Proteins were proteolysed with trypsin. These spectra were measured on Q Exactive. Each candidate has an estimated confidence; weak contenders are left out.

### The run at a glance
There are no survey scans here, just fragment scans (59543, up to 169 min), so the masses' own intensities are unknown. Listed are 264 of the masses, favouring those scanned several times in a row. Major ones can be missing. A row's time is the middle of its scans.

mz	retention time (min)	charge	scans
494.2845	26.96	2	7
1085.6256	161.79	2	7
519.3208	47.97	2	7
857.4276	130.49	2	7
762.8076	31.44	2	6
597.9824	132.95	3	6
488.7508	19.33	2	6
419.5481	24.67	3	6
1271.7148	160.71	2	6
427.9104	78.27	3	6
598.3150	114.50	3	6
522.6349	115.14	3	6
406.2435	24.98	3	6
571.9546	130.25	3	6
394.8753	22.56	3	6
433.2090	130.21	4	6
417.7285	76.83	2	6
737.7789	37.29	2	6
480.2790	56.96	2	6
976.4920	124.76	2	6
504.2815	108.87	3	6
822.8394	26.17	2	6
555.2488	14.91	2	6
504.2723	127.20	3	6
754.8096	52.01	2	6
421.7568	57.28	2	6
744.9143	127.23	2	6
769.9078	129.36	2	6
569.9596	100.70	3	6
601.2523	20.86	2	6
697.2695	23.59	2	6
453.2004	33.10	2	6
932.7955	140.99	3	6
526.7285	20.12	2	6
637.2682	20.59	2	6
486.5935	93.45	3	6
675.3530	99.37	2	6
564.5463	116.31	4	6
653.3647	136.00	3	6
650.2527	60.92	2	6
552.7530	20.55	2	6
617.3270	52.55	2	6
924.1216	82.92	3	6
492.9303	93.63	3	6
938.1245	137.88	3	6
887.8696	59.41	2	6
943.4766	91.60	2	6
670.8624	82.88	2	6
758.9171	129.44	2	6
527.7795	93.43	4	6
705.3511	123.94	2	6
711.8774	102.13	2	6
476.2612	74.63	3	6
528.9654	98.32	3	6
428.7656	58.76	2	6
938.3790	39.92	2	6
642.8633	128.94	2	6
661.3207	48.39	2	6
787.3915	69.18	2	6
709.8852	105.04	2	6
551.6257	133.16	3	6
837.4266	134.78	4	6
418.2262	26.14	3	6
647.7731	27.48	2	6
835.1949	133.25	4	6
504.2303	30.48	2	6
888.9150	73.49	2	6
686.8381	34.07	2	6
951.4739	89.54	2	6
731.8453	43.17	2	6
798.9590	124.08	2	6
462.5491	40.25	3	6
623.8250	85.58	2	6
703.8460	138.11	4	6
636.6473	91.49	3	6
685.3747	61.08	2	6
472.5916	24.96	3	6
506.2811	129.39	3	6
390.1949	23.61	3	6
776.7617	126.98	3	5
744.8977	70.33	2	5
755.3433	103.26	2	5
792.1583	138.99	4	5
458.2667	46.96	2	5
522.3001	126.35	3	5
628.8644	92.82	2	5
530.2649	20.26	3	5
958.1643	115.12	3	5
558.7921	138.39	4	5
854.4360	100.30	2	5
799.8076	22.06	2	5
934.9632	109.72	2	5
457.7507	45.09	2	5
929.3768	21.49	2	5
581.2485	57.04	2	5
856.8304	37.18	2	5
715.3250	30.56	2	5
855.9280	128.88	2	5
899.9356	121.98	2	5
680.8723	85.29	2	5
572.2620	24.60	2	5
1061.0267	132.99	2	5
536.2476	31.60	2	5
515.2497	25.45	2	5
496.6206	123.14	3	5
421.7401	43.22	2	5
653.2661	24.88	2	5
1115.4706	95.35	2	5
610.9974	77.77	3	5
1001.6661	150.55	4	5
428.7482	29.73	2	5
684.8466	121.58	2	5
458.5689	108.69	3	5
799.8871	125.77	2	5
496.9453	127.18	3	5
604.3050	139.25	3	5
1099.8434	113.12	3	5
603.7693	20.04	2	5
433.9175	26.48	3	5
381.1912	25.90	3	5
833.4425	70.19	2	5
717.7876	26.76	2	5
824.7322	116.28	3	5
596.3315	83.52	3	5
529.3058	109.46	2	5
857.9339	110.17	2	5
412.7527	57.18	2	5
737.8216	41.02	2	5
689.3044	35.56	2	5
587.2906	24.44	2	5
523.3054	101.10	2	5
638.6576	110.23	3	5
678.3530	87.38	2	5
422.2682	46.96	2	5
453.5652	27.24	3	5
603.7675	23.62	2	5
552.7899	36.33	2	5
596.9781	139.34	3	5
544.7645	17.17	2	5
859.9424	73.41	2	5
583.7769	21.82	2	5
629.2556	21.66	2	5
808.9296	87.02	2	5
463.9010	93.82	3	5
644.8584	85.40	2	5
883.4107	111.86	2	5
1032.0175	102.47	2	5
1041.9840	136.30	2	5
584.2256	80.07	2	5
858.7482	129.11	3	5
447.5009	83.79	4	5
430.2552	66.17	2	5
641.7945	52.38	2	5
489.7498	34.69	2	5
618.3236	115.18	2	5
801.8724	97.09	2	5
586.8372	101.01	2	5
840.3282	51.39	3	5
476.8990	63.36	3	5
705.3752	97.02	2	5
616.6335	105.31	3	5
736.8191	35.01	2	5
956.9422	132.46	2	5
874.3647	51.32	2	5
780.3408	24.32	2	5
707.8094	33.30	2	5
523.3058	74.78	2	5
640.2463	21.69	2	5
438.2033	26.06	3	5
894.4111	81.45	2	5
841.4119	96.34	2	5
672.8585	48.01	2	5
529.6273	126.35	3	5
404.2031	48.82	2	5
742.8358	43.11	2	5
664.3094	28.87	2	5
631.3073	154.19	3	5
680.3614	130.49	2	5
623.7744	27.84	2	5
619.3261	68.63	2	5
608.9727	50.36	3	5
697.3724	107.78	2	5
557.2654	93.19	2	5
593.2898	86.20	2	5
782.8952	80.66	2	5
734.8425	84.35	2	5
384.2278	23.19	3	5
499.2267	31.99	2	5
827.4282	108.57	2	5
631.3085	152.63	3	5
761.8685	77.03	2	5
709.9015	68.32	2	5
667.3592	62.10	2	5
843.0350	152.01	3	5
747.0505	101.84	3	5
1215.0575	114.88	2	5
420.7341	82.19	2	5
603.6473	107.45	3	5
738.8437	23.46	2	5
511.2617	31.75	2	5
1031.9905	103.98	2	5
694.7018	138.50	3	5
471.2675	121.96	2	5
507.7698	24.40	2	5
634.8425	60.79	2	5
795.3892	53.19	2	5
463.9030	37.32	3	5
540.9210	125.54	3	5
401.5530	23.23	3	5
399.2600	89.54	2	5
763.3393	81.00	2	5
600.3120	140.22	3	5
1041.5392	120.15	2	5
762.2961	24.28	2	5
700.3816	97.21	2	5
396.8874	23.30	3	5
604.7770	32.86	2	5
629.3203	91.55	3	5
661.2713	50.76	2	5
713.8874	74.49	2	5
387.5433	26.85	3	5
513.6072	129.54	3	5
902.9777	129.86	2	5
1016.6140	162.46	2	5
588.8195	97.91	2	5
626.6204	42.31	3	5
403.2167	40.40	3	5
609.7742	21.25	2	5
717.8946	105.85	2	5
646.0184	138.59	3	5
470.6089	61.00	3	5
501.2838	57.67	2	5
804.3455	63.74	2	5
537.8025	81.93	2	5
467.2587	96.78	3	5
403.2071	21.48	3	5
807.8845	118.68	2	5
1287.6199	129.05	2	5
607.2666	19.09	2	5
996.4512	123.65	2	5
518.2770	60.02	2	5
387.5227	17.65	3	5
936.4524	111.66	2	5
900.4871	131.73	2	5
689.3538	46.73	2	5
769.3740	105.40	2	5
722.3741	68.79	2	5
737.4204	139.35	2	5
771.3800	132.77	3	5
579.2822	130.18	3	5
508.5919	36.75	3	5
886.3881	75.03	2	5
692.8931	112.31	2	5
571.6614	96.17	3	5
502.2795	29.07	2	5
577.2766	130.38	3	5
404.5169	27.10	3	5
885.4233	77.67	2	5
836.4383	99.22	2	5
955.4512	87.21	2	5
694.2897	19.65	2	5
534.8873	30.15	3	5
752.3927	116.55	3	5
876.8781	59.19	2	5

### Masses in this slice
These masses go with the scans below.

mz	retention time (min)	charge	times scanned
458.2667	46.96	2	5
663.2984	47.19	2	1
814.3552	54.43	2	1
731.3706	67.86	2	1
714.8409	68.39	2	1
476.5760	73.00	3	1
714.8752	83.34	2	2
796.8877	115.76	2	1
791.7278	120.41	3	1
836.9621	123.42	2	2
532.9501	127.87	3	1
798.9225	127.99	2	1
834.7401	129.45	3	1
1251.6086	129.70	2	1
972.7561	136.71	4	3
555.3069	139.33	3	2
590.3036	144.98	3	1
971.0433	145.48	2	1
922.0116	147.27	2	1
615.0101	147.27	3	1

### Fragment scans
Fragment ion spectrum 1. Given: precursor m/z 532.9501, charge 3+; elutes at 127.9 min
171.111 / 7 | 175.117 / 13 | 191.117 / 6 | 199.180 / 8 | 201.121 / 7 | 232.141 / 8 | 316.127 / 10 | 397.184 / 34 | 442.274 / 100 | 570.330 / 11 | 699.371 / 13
Fragment assignments:
- int LG, 171.111
- y1, 175.117
- y2, 232.141
- b2, 316.127
- b3-18, 397.184
- y4, 442.274
- y5, 570.330
- y6, 699.371
Candidate: EWVLIDAAEQPLGR
ID confidence: 0.90

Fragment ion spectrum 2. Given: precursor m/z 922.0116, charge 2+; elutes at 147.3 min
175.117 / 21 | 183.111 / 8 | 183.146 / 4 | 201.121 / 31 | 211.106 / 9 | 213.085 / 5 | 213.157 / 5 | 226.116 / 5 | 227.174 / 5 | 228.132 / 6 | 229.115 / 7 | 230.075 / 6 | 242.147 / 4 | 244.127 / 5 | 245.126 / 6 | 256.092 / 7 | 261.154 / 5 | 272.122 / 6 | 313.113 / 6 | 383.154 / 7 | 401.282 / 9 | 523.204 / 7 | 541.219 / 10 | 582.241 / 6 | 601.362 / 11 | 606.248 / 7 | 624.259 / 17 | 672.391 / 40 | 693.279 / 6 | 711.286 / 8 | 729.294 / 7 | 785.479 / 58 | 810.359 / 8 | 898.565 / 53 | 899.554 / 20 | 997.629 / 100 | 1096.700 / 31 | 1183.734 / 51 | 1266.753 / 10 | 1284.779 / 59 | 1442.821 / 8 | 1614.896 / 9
Fragment assignments:
- y1, 175.117
- a2, 201.121
- b2-18, 211.106
- int VI, 213.157
- int IL, 227.174
- b2, 229.115
- int GDG, 230.075
- int VGD, 272.122
- b4-18, 383.154
- y3, 401.282
- b6-18, 541.219
- y5, 601.362
- y6, 672.391
- b8-18, 729.294
- y7, 785.479
- y8, 898.565
- y9, 997.629
- y10, 1096.700
- y11, 1183.734
- y12-18, 1266.753
- y12, 1284.779
- y16, 1614.896
Candidate: EVGDGTTSVVILAAELLR
ID confidence: 0.99

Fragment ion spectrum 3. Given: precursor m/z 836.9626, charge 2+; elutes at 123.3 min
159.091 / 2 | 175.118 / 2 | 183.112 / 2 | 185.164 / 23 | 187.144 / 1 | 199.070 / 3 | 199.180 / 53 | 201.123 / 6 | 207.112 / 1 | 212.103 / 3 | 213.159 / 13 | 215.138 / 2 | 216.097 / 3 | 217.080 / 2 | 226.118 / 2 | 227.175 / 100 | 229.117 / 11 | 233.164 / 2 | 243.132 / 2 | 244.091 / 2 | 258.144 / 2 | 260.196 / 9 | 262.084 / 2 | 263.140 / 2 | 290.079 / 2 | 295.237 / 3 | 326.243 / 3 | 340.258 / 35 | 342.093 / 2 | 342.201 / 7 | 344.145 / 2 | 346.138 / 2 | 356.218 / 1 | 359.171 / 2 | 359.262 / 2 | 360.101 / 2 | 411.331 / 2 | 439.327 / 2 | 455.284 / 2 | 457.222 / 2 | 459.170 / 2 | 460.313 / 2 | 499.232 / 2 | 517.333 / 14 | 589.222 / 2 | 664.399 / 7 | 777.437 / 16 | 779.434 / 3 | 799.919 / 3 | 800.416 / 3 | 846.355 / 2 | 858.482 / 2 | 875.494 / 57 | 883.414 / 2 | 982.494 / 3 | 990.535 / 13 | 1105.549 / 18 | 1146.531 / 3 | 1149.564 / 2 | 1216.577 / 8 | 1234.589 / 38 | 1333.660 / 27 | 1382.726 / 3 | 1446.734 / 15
Fragment assignments:
- int TV-18, 183.112
- int LV-28, 185.164
- a2, 199.180
- int TV, 201.123
- int PN, 212.103
- int LV, 213.159
- b2, 227.175
- int VE, 229.117
- int GTV, 258.144
- y2, 260.196
- int LLV, 326.243
- b3, 340.258
- int EDD-18, 342.093
- int LVE, 342.201
- int VED, 344.145
- int PNF, 359.171
- y3, 359.262
- int EDD, 360.101
- a4, 411.331
- b4, 439.327
- int LLVE, 455.284
- int VEDD, 459.170
- y4, 460.313
- y5, 517.333
- y6, 664.399
- y8, 875.494
- y10, 1105.549
- y11-18, 1216.577
- y11, 1234.589
- y12, 1333.660
- y13, 1446.734
Candidate: ILLVEDDPNFGTVLK
ID confidence: 0.99

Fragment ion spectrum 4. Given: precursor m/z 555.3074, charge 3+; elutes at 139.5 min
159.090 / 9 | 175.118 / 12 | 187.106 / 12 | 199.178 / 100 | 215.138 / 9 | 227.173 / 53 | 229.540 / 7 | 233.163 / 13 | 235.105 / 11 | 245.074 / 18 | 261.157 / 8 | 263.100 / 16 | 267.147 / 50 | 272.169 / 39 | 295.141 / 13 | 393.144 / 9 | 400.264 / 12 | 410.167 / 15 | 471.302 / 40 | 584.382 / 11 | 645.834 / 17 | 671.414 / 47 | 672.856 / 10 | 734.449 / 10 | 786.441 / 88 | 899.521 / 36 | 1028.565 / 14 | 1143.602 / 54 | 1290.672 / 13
Fragment assignments:
- y1, 175.118
- a2, 199.178
- b2, 227.173
- int LF-28, 233.163
- int FD-28, 235.105
- int DE, 245.074
- int LF, 261.157
- int FD, 263.100
- int FF-28, 267.147
- y2, 272.169
- int FF, 295.141
- y3, 400.264
- int FFD, 410.167
- y4, 471.302
- y5, 584.382
- y11^2+, 645.834
- y6, 671.414
- y7, 786.441
- y8, 899.521
- y9, 1028.565
- y10, 1143.602
- y11, 1290.672
Candidate: ILFFDEIDSIAKPR
ID confidence: 0.99

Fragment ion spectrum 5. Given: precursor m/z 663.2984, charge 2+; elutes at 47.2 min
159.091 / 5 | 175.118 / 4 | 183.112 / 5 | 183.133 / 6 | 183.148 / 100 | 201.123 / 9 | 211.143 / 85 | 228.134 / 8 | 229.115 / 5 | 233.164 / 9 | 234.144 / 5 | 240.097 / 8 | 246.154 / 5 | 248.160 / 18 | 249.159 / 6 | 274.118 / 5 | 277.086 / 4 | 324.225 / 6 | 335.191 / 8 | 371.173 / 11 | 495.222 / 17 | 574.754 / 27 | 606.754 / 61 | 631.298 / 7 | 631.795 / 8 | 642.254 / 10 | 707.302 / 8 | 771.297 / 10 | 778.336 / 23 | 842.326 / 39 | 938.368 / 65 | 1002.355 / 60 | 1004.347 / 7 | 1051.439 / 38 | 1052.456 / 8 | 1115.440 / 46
Fragment assignments:
- a2, 183.148
- b2, 211.143
- y2, 248.160
- int LC[Carbamidomethyl], 274.118
- int EM[Oxidation], 277.086
- b3, 324.225
- y3, 335.191
- int PLC[Carbamidomethyl], 371.173
- y4, 495.222
- y10-64^2+, 574.754
- y10^2+, 606.754
- prec-64^2+, 631.298
- prec-64^2+ M+1, 631.795
- y5, 642.254
- y6-64, 707.302
- y6, 771.297
- y7-64, 778.336
- y7, 842.326
- y8-64, 938.368
- y8, 1002.355
- y9, 1115.440
Candidate: LPLC[Carbamidomethyl]AEM[Oxidation]C[Carbamidomethyl]STK
ID confidence: 0.99

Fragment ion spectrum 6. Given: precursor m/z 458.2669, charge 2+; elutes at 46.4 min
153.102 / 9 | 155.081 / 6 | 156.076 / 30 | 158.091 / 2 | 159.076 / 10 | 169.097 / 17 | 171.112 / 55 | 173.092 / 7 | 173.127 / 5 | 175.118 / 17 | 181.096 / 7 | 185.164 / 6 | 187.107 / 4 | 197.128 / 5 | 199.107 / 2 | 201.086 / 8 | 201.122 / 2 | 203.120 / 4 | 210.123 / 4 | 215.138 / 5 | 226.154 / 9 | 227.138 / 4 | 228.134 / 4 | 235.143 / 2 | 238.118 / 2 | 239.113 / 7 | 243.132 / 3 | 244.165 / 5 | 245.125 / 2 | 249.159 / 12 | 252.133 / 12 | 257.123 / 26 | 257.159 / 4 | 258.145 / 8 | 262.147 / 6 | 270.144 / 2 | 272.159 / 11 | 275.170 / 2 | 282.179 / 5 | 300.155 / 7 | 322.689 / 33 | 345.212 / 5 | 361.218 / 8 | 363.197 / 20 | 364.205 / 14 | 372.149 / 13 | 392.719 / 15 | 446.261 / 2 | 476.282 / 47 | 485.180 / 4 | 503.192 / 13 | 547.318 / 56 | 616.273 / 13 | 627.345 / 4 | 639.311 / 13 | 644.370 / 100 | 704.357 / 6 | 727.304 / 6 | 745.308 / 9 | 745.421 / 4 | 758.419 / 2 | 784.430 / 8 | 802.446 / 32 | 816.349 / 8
Fragment assignments:
- b2-18, 153.102
- y1-17, 158.091
- int GT, 159.076
- int PA, 169.097
- b2, 171.112
- y1, 175.118
- int TP-18, 181.096
- int LT-18, 197.128
- int TP, 199.107
- int LT, 215.138
- a3, 244.165
- y2-17, 245.125
- int TPA-18, 252.133
- y2, 262.147
- int TPA, 270.144
- b3, 272.159
- int PAL, 282.179
- y6^2+, 322.689
- y3, 363.197
- y7-18^2+, 364.205
- y8-18^2+, 392.719
- y4, 476.282
- y5, 547.318
- y6-17, 627.345
- y6, 644.370
- y7, 745.421
- y8-18, 784.430
- y8, 802.446
Candidate: IGTPALTSR
ID confidence: 0.99

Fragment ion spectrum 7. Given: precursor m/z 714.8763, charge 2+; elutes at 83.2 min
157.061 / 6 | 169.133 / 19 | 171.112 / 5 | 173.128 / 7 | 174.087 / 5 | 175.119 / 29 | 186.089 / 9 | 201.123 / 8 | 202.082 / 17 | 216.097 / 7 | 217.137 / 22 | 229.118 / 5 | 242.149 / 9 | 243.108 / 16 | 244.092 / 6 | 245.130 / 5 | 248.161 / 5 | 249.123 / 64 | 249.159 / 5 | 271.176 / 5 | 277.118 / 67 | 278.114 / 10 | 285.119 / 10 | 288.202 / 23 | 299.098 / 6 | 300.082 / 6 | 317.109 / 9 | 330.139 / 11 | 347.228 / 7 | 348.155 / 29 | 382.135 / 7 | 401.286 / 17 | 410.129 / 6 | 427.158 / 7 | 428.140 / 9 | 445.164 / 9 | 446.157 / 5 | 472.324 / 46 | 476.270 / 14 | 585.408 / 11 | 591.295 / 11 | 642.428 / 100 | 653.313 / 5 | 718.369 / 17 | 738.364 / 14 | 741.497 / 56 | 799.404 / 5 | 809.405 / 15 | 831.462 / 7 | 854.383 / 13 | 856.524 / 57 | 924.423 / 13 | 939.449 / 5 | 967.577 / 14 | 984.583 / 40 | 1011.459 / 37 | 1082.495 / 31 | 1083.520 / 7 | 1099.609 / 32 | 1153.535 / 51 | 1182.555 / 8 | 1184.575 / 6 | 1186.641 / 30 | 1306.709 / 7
Fragment assignments:
- int GI, 171.112
- int NS-28, 174.087
- y1, 175.119
- int NS, 202.082
- int DQ-28, 216.097
- int GIA, 242.149
- b3, 243.108
- int DQ, 244.092
- y2-17, 271.176
- y2, 288.202
- int NSD-18, 299.098
- int NSD, 317.109
- b4, 330.139
- y3, 401.286
- b5-18, 427.158
- b5-17, 428.140
- b5, 445.164
- y4, 472.324
- y5, 585.408
- y6, 642.428
- y7, 741.497
- y8, 856.524
- y9, 984.583
- y10, 1099.609
- y11, 1186.641
Candidate: GANSDQDVGIAIIR
ID confidence: 0.99

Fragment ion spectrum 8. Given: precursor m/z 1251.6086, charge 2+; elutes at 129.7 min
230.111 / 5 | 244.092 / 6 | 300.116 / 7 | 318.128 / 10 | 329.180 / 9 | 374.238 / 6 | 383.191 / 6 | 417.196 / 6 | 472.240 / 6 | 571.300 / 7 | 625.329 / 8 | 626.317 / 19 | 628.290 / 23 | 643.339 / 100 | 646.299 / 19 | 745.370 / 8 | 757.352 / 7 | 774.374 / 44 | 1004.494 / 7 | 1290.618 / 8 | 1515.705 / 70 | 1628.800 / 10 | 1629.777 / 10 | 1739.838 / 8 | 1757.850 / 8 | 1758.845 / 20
Fragment assignments:
- int TGA, 230.111
- b3-18, 300.116
- b3, 318.128
- int VTGA, 329.180
- y3, 374.238
- int PEGV, 383.191
- b4, 417.196
- y4-17, 472.240
- y6-18, 625.329
- y6-17, 626.317
- b7-18, 628.290
- y6, 643.339
- b7, 646.299
- b8, 745.370
- y7-17, 757.352
- y7, 774.374
- y9, 1004.494
- y14, 1515.705
- y15, 1628.800
- b16, 1629.777
- y16-18, 1739.838
- y16, 1757.850
Candidate: TTDVTGAVELPEGVEMVMPGDNLK
ID confidence: 0.90

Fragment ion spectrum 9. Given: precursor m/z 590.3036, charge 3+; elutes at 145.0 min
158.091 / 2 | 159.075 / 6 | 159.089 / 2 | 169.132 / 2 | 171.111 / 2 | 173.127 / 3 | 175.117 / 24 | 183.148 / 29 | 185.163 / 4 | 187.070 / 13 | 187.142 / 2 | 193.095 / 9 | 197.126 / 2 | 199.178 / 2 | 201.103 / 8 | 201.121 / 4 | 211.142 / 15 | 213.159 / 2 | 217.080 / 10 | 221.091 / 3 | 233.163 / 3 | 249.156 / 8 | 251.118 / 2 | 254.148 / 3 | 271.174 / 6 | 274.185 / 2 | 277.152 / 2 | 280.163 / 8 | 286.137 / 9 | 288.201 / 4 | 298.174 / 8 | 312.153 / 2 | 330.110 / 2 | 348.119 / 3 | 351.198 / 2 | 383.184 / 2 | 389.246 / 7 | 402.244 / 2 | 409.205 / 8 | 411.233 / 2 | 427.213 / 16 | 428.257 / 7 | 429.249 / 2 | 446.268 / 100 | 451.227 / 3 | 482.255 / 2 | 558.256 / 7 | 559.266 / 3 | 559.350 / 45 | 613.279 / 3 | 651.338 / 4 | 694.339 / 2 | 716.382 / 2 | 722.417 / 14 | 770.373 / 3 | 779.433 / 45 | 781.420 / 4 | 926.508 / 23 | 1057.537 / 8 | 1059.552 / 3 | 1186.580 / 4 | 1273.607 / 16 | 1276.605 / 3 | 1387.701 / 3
Fragment assignments: no assignments
Candidate: no confident match

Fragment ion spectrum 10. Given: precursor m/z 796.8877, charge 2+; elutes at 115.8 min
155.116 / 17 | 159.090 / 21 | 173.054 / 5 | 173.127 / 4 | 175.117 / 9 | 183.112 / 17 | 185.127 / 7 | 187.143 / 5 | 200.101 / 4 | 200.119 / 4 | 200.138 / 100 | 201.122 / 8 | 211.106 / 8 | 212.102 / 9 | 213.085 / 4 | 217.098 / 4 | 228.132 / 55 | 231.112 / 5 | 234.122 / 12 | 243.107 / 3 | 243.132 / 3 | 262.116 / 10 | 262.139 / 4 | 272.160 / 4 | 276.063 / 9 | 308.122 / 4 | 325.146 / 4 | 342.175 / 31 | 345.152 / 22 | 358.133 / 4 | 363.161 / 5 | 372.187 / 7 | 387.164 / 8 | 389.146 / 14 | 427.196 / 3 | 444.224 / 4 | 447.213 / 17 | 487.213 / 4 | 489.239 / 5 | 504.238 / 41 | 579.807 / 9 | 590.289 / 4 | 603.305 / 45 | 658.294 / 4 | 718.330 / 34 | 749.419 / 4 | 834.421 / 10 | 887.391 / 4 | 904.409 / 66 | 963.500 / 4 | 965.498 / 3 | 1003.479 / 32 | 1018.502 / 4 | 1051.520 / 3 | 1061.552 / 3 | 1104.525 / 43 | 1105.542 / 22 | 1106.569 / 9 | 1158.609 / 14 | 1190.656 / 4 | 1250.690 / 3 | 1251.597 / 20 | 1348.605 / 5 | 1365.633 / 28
Fragment assignments:
- W immonium, 159.090
- int TV-28, 173.127
- int TV-18, 183.112
- a2, 200.138
- int TV, 201.122
- b2-17, 211.106
- b2, 228.132
- int NF-28, 234.122
- int GGQ, 243.107
- int NF, 262.116
- y2, 262.139
- b3-17, 325.146
- b3, 342.175
- int NFT-18, 345.152
- int GGQD, 358.133
- int NFT, 363.161
- y3-18, 372.187
- y4, 447.213
- y5-17, 487.213
- b4, 489.239
- y5, 504.238
- b5, 590.289
- y6, 603.305
- y7, 718.330
- y8-17, 887.391
- y8, 904.409
- y9, 1003.479
- y10, 1104.525
- y11, 1251.597
- y12-17, 1348.605
- y12, 1365.633
Candidate: NINFTVWDVGGQDK
ID confidence: 0.99

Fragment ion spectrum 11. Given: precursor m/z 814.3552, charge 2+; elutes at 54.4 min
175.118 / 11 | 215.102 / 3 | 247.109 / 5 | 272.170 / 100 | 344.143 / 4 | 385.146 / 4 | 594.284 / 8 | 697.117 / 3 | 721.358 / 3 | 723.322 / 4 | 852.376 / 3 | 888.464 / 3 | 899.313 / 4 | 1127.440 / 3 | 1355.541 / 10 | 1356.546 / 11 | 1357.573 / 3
Fragment assignments:
- y1, 175.118
- b2, 215.102
- y2, 272.170
- b3, 344.143
- b5, 594.284
- b6, 723.322
- b7, 852.376
- b9, 1127.440
- b11, 1355.541
- b11 M+1, 1356.546
Candidate: VDEIHEEC[Carbamidomethyl]DLDPR with an M+1 precursor
ID confidence: 0.99

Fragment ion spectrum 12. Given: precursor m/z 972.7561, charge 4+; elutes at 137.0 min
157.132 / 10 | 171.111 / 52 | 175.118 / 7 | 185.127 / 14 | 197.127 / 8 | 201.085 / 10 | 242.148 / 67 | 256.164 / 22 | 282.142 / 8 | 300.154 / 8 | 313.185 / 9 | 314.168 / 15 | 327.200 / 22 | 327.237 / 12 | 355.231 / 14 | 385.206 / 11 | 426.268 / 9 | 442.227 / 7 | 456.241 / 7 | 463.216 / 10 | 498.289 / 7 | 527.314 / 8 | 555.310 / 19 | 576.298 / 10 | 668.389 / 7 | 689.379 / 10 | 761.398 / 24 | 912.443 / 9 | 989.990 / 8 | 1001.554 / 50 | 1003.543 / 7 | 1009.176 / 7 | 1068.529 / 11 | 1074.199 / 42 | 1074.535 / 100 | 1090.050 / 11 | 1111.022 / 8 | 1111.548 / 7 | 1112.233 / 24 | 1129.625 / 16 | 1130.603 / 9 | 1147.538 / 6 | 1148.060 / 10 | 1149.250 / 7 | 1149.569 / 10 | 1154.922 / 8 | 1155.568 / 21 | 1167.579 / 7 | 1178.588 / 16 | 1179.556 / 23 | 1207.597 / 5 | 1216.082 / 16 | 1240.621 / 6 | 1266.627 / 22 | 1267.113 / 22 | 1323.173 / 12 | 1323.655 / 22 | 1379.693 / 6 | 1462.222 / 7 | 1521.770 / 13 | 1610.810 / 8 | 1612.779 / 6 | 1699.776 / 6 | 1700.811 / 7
Fragment assignments:
- int AL-28, 157.132
- b2, 171.111
- y1, 175.118
- int AL, 185.127
- int PV, 197.127
- int AE, 201.085
- b3, 242.148
- int AAL, 256.164
- int PTT-18, 282.142
- int PTT, 300.154
- int LAE, 314.168
- int AALA, 327.200
- a4, 327.237
- b4, 355.231
- int ALAE, 385.206
- b5, 426.268
- int PTTY, 463.216
- a6, 527.314
- b6, 555.310
- int PTTYI, 576.298
- b7, 668.389
- int PTTYIL, 689.379
- y14^2+, 761.398
- y19^2+, 989.990
- y9, 1001.554
- y30^3+, 1074.199
- y30^3+ M+1, 1074.535
- y21^2+, 1090.050
- b11, 1130.603
- y33^3+, 1178.588
- y23^2+, 1216.082
- y26^2+, 1379.693
- y30^2+, 1610.810
Candidate: VAALAELPTTYILTHDSIGVGEDGPTHQPVE[Methyl]TVSSLR
ID confidence: 0.35

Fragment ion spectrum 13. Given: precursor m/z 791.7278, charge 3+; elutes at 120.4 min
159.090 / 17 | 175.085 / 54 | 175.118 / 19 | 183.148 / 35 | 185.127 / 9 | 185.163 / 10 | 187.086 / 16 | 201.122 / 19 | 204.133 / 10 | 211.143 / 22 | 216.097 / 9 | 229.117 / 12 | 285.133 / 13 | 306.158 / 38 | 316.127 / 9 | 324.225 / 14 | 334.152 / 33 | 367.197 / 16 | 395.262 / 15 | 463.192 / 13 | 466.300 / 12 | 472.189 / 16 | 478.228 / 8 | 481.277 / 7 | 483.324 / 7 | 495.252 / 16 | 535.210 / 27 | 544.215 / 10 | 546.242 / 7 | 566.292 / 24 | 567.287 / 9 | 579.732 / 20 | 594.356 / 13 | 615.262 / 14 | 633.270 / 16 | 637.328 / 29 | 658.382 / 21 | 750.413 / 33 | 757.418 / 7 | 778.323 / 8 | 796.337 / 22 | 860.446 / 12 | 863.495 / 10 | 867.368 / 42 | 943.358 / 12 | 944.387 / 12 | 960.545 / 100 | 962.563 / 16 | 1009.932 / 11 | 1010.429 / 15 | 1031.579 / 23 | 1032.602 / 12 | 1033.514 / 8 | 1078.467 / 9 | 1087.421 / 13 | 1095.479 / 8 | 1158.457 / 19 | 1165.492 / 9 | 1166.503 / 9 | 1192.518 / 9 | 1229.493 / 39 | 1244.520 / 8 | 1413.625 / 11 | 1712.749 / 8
Fragment assignments:
- int PI-28, 183.148
- int AL, 185.127
- y2, 204.133
- int PI, 211.143
- int SGA, 216.097
- b2, 285.133
- int PIL, 324.225
- y3, 367.197
- int LAPI, 395.262
- int PILAA, 466.300
- b7^2+, 472.189
- y4-17, 478.228
- y4, 495.252
- b9-18^2+, 535.210
- b9^2+, 544.215
- b4, 546.242
- y5, 566.292
- b10^2+, 579.732
- int PILAAQ, 594.356
- b5, 633.270
- y6, 637.328
- y7, 750.413
- b6-18, 778.323
- b6, 796.337
- y8, 863.495
- b7, 943.358
- y9, 960.545
- y10, 1031.579
- b9, 1087.421
- b10, 1158.457
- b11-64, 1165.492
- b11-64 M+1, 1166.503
- b11, 1229.493
- b13, 1413.625
Candidate: HFFNSYM[Oxidation]SGAALAPILAAQYGK
ID confidence: 0.99

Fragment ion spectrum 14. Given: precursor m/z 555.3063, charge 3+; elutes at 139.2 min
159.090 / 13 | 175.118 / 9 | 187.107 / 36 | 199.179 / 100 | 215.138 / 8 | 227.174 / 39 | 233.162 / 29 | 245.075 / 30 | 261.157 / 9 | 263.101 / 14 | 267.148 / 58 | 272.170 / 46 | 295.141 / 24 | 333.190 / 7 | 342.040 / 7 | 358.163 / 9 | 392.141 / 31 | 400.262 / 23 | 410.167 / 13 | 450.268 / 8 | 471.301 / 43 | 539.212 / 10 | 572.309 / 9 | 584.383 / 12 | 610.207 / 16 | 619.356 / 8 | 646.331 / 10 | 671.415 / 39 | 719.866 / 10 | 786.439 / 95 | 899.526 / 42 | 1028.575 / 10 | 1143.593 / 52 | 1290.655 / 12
The same precursor as scan 4 and at about the same time. Recurring here: that scan's y4, y5, y6, y7, y8, y9, y10 and y11.
Fragment assignments:
- y1, 175.118
- a2, 199.179
- b2, 227.174
- int LF-28, 233.162
- int DE, 245.075
- int LF, 261.157
- int FD, 263.101
- int FF-28, 267.148
- y2, 272.170
- int FF, 295.141
- int FDE, 392.141
- y3, 400.262
- int FFD, 410.167
- y8^2+, 450.268
- y4, 471.301
- int FFDE, 539.212
- y5, 584.383
- y6, 671.415
- y7, 786.439
- y8, 899.526
- y9, 1028.575
- y10, 1143.593
- y11, 1290.655
Candidate: ILFFDEIDSIAKPR
ID confidence: 0.99

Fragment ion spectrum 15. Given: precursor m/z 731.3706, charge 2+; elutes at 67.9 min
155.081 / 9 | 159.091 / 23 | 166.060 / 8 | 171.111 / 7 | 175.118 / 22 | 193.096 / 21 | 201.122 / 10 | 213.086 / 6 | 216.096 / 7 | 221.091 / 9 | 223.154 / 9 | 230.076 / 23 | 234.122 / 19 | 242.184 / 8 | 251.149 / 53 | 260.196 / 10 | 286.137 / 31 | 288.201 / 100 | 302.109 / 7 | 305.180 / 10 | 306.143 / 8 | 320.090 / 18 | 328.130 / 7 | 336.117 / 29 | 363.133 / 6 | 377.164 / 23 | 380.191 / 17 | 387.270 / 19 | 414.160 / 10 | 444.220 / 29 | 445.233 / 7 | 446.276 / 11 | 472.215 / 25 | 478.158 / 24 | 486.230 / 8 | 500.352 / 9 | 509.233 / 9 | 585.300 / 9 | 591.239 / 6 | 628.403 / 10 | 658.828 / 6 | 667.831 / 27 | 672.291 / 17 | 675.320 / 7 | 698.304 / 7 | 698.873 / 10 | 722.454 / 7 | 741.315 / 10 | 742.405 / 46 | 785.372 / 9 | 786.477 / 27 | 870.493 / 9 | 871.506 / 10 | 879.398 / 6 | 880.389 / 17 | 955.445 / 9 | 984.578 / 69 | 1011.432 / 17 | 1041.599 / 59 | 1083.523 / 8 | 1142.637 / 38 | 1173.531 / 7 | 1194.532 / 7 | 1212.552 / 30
Fragment assignments:
- y1, 175.118
- int PTS, 286.137
- y2, 288.201
- b3, 320.090
- y3, 387.270
- b5-64, 414.160
- b5, 478.158
- y4, 500.352
- y5, 628.403
- y7, 786.477
- y8-17, 870.493
- y9, 984.578
- y10, 1041.599
- y11, 1142.637
Candidate: GDM[Oxidation]TGPTSAQIVLR
ID confidence: 0.99

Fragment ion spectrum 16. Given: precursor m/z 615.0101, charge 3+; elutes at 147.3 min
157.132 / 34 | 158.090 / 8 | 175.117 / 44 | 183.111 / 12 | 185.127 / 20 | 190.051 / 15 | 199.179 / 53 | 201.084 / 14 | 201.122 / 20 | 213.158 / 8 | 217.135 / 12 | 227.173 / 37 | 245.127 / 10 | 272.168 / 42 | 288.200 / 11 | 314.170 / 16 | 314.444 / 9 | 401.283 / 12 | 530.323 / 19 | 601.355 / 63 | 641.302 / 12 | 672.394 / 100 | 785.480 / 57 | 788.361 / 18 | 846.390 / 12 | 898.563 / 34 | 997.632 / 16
Same neutral mass as scan 2, at another charge and at about the same time. Recurring here: scan 2's y1, y3, y5, y6, y7, y8 and y9.
Fragment assignments:
- int LA-28, 157.132
- y1-17, 158.090
- y1, 175.117
- int LA, 185.127
- int IL-28, 199.179
- int AE, 201.084
- a2, 201.122
- int VI, 213.158
- int IL, 227.173
- y2, 288.200
- int AEL, 314.170
- y3, 401.283
- y4, 530.323
- y5, 601.355
- y6, 672.394
- y7, 785.480
- y8, 898.563
- y9, 997.632
Candidate: EVGDGTTSVVILAAELLR
ID confidence: 0.90

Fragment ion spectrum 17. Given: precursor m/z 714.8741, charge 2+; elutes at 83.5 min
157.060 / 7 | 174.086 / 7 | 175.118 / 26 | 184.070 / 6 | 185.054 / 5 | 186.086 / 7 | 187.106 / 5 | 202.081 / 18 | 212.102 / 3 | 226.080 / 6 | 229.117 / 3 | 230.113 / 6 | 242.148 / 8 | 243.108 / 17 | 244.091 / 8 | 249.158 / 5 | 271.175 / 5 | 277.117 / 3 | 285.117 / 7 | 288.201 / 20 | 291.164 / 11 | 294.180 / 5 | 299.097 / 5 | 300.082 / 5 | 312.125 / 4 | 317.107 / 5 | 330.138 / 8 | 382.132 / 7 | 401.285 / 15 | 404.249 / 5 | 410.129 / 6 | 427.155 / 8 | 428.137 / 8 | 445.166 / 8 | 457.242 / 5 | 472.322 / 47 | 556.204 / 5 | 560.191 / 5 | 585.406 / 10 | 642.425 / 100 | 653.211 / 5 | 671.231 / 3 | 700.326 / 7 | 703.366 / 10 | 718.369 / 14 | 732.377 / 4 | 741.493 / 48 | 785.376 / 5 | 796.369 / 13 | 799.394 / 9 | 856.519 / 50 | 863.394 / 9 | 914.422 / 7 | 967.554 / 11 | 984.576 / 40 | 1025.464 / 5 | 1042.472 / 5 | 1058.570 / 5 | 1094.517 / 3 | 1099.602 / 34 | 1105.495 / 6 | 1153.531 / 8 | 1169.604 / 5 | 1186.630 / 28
The same precursor as scan 7 and at about the same time. Shared peaks include that scan's y4, y5, y6, y7, y8, y9, y10 and y11.
Fragment assignments:
- int NS-28, 174.086
- y1, 175.118
- int NS-18, 184.070
- int AN, 186.086
- int NS, 202.081
- b3-17, 226.080
- int GIA, 242.148
- b3, 243.108
- int DQ, 244.091
- y2-17, 271.175
- y2, 288.201
- int NSD-18, 299.097
- b4-18, 312.125
- int NSD, 317.107
- b4, 330.138
- y3, 401.285
- b5-18, 427.155
- b5-17, 428.137
- b5, 445.166
- y4, 472.322
- y5, 585.406
- y6, 642.425
- y7, 741.493
- y8, 856.519
- y9-17, 967.554
- y9, 984.576
- y10, 1099.602
- y11-17, 1169.604
- y11, 1186.630
Candidate: GANSDQDVGIAIIR
ID confidence: 0.99

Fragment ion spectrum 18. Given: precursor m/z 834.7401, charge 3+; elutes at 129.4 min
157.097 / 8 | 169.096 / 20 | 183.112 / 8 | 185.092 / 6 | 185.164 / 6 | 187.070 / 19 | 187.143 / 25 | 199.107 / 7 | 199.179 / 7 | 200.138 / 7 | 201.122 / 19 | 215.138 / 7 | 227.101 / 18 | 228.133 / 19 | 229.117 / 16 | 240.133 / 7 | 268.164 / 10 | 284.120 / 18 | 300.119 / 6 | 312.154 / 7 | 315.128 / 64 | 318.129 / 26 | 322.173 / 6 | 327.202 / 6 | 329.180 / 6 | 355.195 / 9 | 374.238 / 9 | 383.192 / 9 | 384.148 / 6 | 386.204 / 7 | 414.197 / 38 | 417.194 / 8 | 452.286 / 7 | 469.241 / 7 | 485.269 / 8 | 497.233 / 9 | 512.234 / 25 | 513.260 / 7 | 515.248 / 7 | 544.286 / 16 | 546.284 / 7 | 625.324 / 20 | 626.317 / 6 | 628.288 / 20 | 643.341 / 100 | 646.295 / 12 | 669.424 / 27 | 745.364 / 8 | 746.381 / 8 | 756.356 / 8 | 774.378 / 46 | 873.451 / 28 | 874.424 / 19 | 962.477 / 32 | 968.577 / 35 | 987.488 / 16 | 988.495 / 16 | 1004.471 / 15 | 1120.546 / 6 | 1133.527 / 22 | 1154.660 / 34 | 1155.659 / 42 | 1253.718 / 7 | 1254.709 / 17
Same neutral mass as scan 8, at another charge and at about the same time. The peaks in common include that scan's b3, b4, b7, b8, y3, y6, y7 and y9.
Fragment assignments:
- b2-18, 185.092
- int GAV, 228.133
- int PEG, 284.120
- b3-18, 300.119
- b3, 318.129
- y6^2+, 322.173
- int VTGA, 329.180
- y3, 374.238
- int PEGV, 383.192
- int PGDN, 384.148
- b4, 417.194
- int PGDNL, 497.233
- int PEGVE, 512.234
- y5, 546.284
- y6-18, 625.324
- y6-17, 626.317
- b7-18, 628.288
- y6, 643.341
- b7, 646.295
- b8, 745.364
- y7-18, 756.356
- y7, 774.378
- y8, 873.451
- b9, 874.424
- b10, 987.488
- b10 M+1, 988.495
- y9, 1004.471
- y10, 1133.527
Candidate: TTDVTGAVELPEGVEMVMPGDNLK
ID confidence: 0.99

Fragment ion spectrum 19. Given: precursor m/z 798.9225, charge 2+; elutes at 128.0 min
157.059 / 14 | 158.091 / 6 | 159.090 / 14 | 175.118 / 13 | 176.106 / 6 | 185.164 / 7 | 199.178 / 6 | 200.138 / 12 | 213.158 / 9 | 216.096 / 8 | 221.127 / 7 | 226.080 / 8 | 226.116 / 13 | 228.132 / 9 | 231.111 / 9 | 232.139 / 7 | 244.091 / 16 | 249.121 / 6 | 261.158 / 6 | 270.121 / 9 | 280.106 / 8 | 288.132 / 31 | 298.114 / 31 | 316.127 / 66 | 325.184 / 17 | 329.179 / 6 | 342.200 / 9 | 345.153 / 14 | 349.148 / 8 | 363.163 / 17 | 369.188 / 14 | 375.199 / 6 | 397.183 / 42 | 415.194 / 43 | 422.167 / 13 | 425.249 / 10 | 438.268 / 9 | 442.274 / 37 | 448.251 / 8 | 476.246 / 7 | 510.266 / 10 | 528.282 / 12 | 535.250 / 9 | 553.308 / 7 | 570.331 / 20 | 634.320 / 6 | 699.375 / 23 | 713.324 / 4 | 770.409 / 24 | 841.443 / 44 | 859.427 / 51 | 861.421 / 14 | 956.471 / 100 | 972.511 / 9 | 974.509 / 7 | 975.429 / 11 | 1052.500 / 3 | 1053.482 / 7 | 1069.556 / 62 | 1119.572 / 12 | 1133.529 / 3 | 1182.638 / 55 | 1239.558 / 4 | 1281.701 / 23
Same neutral mass as scan 1, at another charge and at about the same time. The peaks in common include that scan's b2, y1, y2, y4, y5 and y6.
Fragment assignments:
- y1-17, 158.091
- W immonium, 159.090
- y1, 175.118
- int VL-28, 185.164
- int VL, 213.158
- int QP, 226.116
- y2, 232.139
- a2, 288.132
- b2-18, 298.114
- b2, 316.127
- int LID, 342.200
- b3-18, 397.183
- b3, 415.194
- y4-17, 425.249
- y4, 442.274
- b4-18, 510.266
- b4, 528.282
- y5-17, 553.308
- y5, 570.331
- y6, 699.375
- y7, 770.409
- y8, 841.443
- y9, 956.471
- y10, 1069.556
- y11, 1182.638
- y12, 1281.701
Candidate: EWVLIDAAEQPLGR
ID confidence: 0.99

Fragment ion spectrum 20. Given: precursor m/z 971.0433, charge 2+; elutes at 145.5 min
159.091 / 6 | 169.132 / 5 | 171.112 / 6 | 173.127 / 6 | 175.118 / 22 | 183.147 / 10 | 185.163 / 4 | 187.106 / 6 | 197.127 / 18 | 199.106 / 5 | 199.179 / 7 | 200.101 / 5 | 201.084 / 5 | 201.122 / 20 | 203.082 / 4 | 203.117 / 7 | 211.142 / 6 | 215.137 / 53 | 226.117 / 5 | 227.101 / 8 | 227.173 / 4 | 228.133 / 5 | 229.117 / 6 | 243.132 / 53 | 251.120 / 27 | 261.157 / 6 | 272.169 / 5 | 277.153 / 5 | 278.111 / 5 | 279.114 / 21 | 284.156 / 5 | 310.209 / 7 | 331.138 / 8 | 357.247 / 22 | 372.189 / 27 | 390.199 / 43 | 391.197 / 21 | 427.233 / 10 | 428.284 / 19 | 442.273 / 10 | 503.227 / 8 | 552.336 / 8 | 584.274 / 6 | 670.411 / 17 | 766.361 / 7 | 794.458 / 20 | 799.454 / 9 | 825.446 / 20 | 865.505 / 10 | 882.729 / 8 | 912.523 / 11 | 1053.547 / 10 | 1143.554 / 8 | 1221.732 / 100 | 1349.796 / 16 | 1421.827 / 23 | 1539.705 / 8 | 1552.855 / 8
Fragment assignments:
- int PV-28, 169.132
- int PL-28, 183.147
- int PV, 197.127
- int LL-28, 199.179
- int AQ, 200.101
- int EA, 201.084
- int MA, 203.082
- int PL, 211.142
- a2, 215.137
- int QP, 226.117
- int LL, 227.173
- b2, 243.132
- int FM-28, 251.120
- int IF, 261.157
- int FM, 279.114
- int PVL, 310.209
- y3, 357.247
- b3-18, 372.189
- b3, 390.199
- y4, 428.284
- b4-18, 503.227
- int PVLLE, 552.336
- y6, 670.411
- y7, 799.454
- y11, 1221.732
- y12, 1349.796
Candidate: EIFMAQPVLLELEAPLK
ID confidence: 0.99

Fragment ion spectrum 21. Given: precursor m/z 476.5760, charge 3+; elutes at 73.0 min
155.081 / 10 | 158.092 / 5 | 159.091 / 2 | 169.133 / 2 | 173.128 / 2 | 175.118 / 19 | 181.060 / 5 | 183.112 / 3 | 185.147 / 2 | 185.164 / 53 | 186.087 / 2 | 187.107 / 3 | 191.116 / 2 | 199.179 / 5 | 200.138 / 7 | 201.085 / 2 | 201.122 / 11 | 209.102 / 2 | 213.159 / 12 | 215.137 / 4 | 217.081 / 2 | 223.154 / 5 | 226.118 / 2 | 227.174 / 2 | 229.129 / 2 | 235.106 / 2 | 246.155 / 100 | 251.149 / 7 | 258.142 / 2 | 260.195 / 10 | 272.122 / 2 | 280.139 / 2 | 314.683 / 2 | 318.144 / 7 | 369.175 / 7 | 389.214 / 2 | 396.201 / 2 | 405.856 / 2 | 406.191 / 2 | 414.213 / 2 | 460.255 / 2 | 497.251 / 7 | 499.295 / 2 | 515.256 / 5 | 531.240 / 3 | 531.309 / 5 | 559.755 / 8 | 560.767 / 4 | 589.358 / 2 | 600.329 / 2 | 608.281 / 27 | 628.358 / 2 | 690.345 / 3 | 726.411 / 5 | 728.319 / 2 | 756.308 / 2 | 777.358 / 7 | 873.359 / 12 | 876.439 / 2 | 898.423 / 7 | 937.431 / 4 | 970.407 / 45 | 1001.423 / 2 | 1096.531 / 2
Fragment assignments: no assignments
Candidate: no confident match

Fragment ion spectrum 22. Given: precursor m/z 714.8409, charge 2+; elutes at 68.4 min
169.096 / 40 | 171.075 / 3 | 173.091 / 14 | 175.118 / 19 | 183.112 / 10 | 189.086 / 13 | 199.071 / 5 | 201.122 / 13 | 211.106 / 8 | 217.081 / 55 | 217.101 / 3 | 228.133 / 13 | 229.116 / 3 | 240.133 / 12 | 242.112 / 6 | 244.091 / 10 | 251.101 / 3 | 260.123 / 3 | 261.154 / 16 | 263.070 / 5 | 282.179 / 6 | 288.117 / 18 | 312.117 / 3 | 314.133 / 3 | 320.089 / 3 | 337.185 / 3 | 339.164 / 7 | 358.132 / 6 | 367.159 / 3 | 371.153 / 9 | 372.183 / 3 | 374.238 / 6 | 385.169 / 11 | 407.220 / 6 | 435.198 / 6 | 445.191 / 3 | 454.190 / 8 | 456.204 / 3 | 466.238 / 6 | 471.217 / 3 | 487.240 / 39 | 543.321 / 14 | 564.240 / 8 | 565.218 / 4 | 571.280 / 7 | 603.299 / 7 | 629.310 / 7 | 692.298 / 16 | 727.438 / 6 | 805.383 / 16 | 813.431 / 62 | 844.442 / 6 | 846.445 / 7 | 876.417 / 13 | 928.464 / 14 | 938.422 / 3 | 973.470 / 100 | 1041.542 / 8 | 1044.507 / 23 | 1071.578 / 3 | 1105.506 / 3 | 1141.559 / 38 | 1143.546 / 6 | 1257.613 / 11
Fragment assignments:
- int AP, 169.096
- y1, 175.118
- a2, 189.086
- b2-18, 199.071
- b2, 217.081
- int APA, 240.133
- a3, 260.123
- int PAI, 282.179
- b3, 288.117
- int APAP, 337.185
- b4-18, 367.159
- b4, 385.169
- y3, 435.198
- b5, 456.204
- y8^2+, 487.240
- y4, 564.240
- y10^2+, 571.280
- y5, 692.298
- y6, 805.383
- y7, 876.417
- y8, 973.470
- y9, 1044.507
- y10, 1141.559
Candidate: TDAPAPAIQEMER
ID confidence: 0.99

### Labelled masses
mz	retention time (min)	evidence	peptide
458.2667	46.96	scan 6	IGTPALTSR
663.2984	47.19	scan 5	LPLC[Carbamidomethyl]AEM[Oxidation]C[Carbamidomethyl]STK
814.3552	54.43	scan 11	VDEIHEEC[Carbamidomethyl]DLDPR with an M+1 precursor
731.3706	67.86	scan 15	GDM[Oxidation]TGPTSAQIVLR
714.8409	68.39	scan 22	TDAPAPAIQEMER
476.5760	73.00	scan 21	unlabelled
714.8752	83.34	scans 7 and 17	GANSDQDVGIAIIR
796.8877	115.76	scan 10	NINFTVWDVGGQDK
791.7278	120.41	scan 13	HFFNSYM[Oxidation]SGAALAPILAAQYGK
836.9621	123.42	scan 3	ILLVEDDPNFGTVLK
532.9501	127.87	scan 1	EWVLIDAAEQPLGR
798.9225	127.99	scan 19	EWVLIDAAEQPLGR
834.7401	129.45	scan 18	TTDVTGAVELPEGVEMVMPGDNLK
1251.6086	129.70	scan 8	TTDVTGAVELPEGVEMVMPGDNLK
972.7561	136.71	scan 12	VAALAELPTTYILTHDSIGVGEDGPTHQPVE[Methyl]TVSSLR (only a guess)
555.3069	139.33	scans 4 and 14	ILFFDEIDSIAKPR
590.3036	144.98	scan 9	unlabelled
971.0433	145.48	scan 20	EIFMAQPVLLELEAPLK
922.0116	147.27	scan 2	EVGDGTTSVVILAAELLR
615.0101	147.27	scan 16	EVGDGTTSVVILAAELLR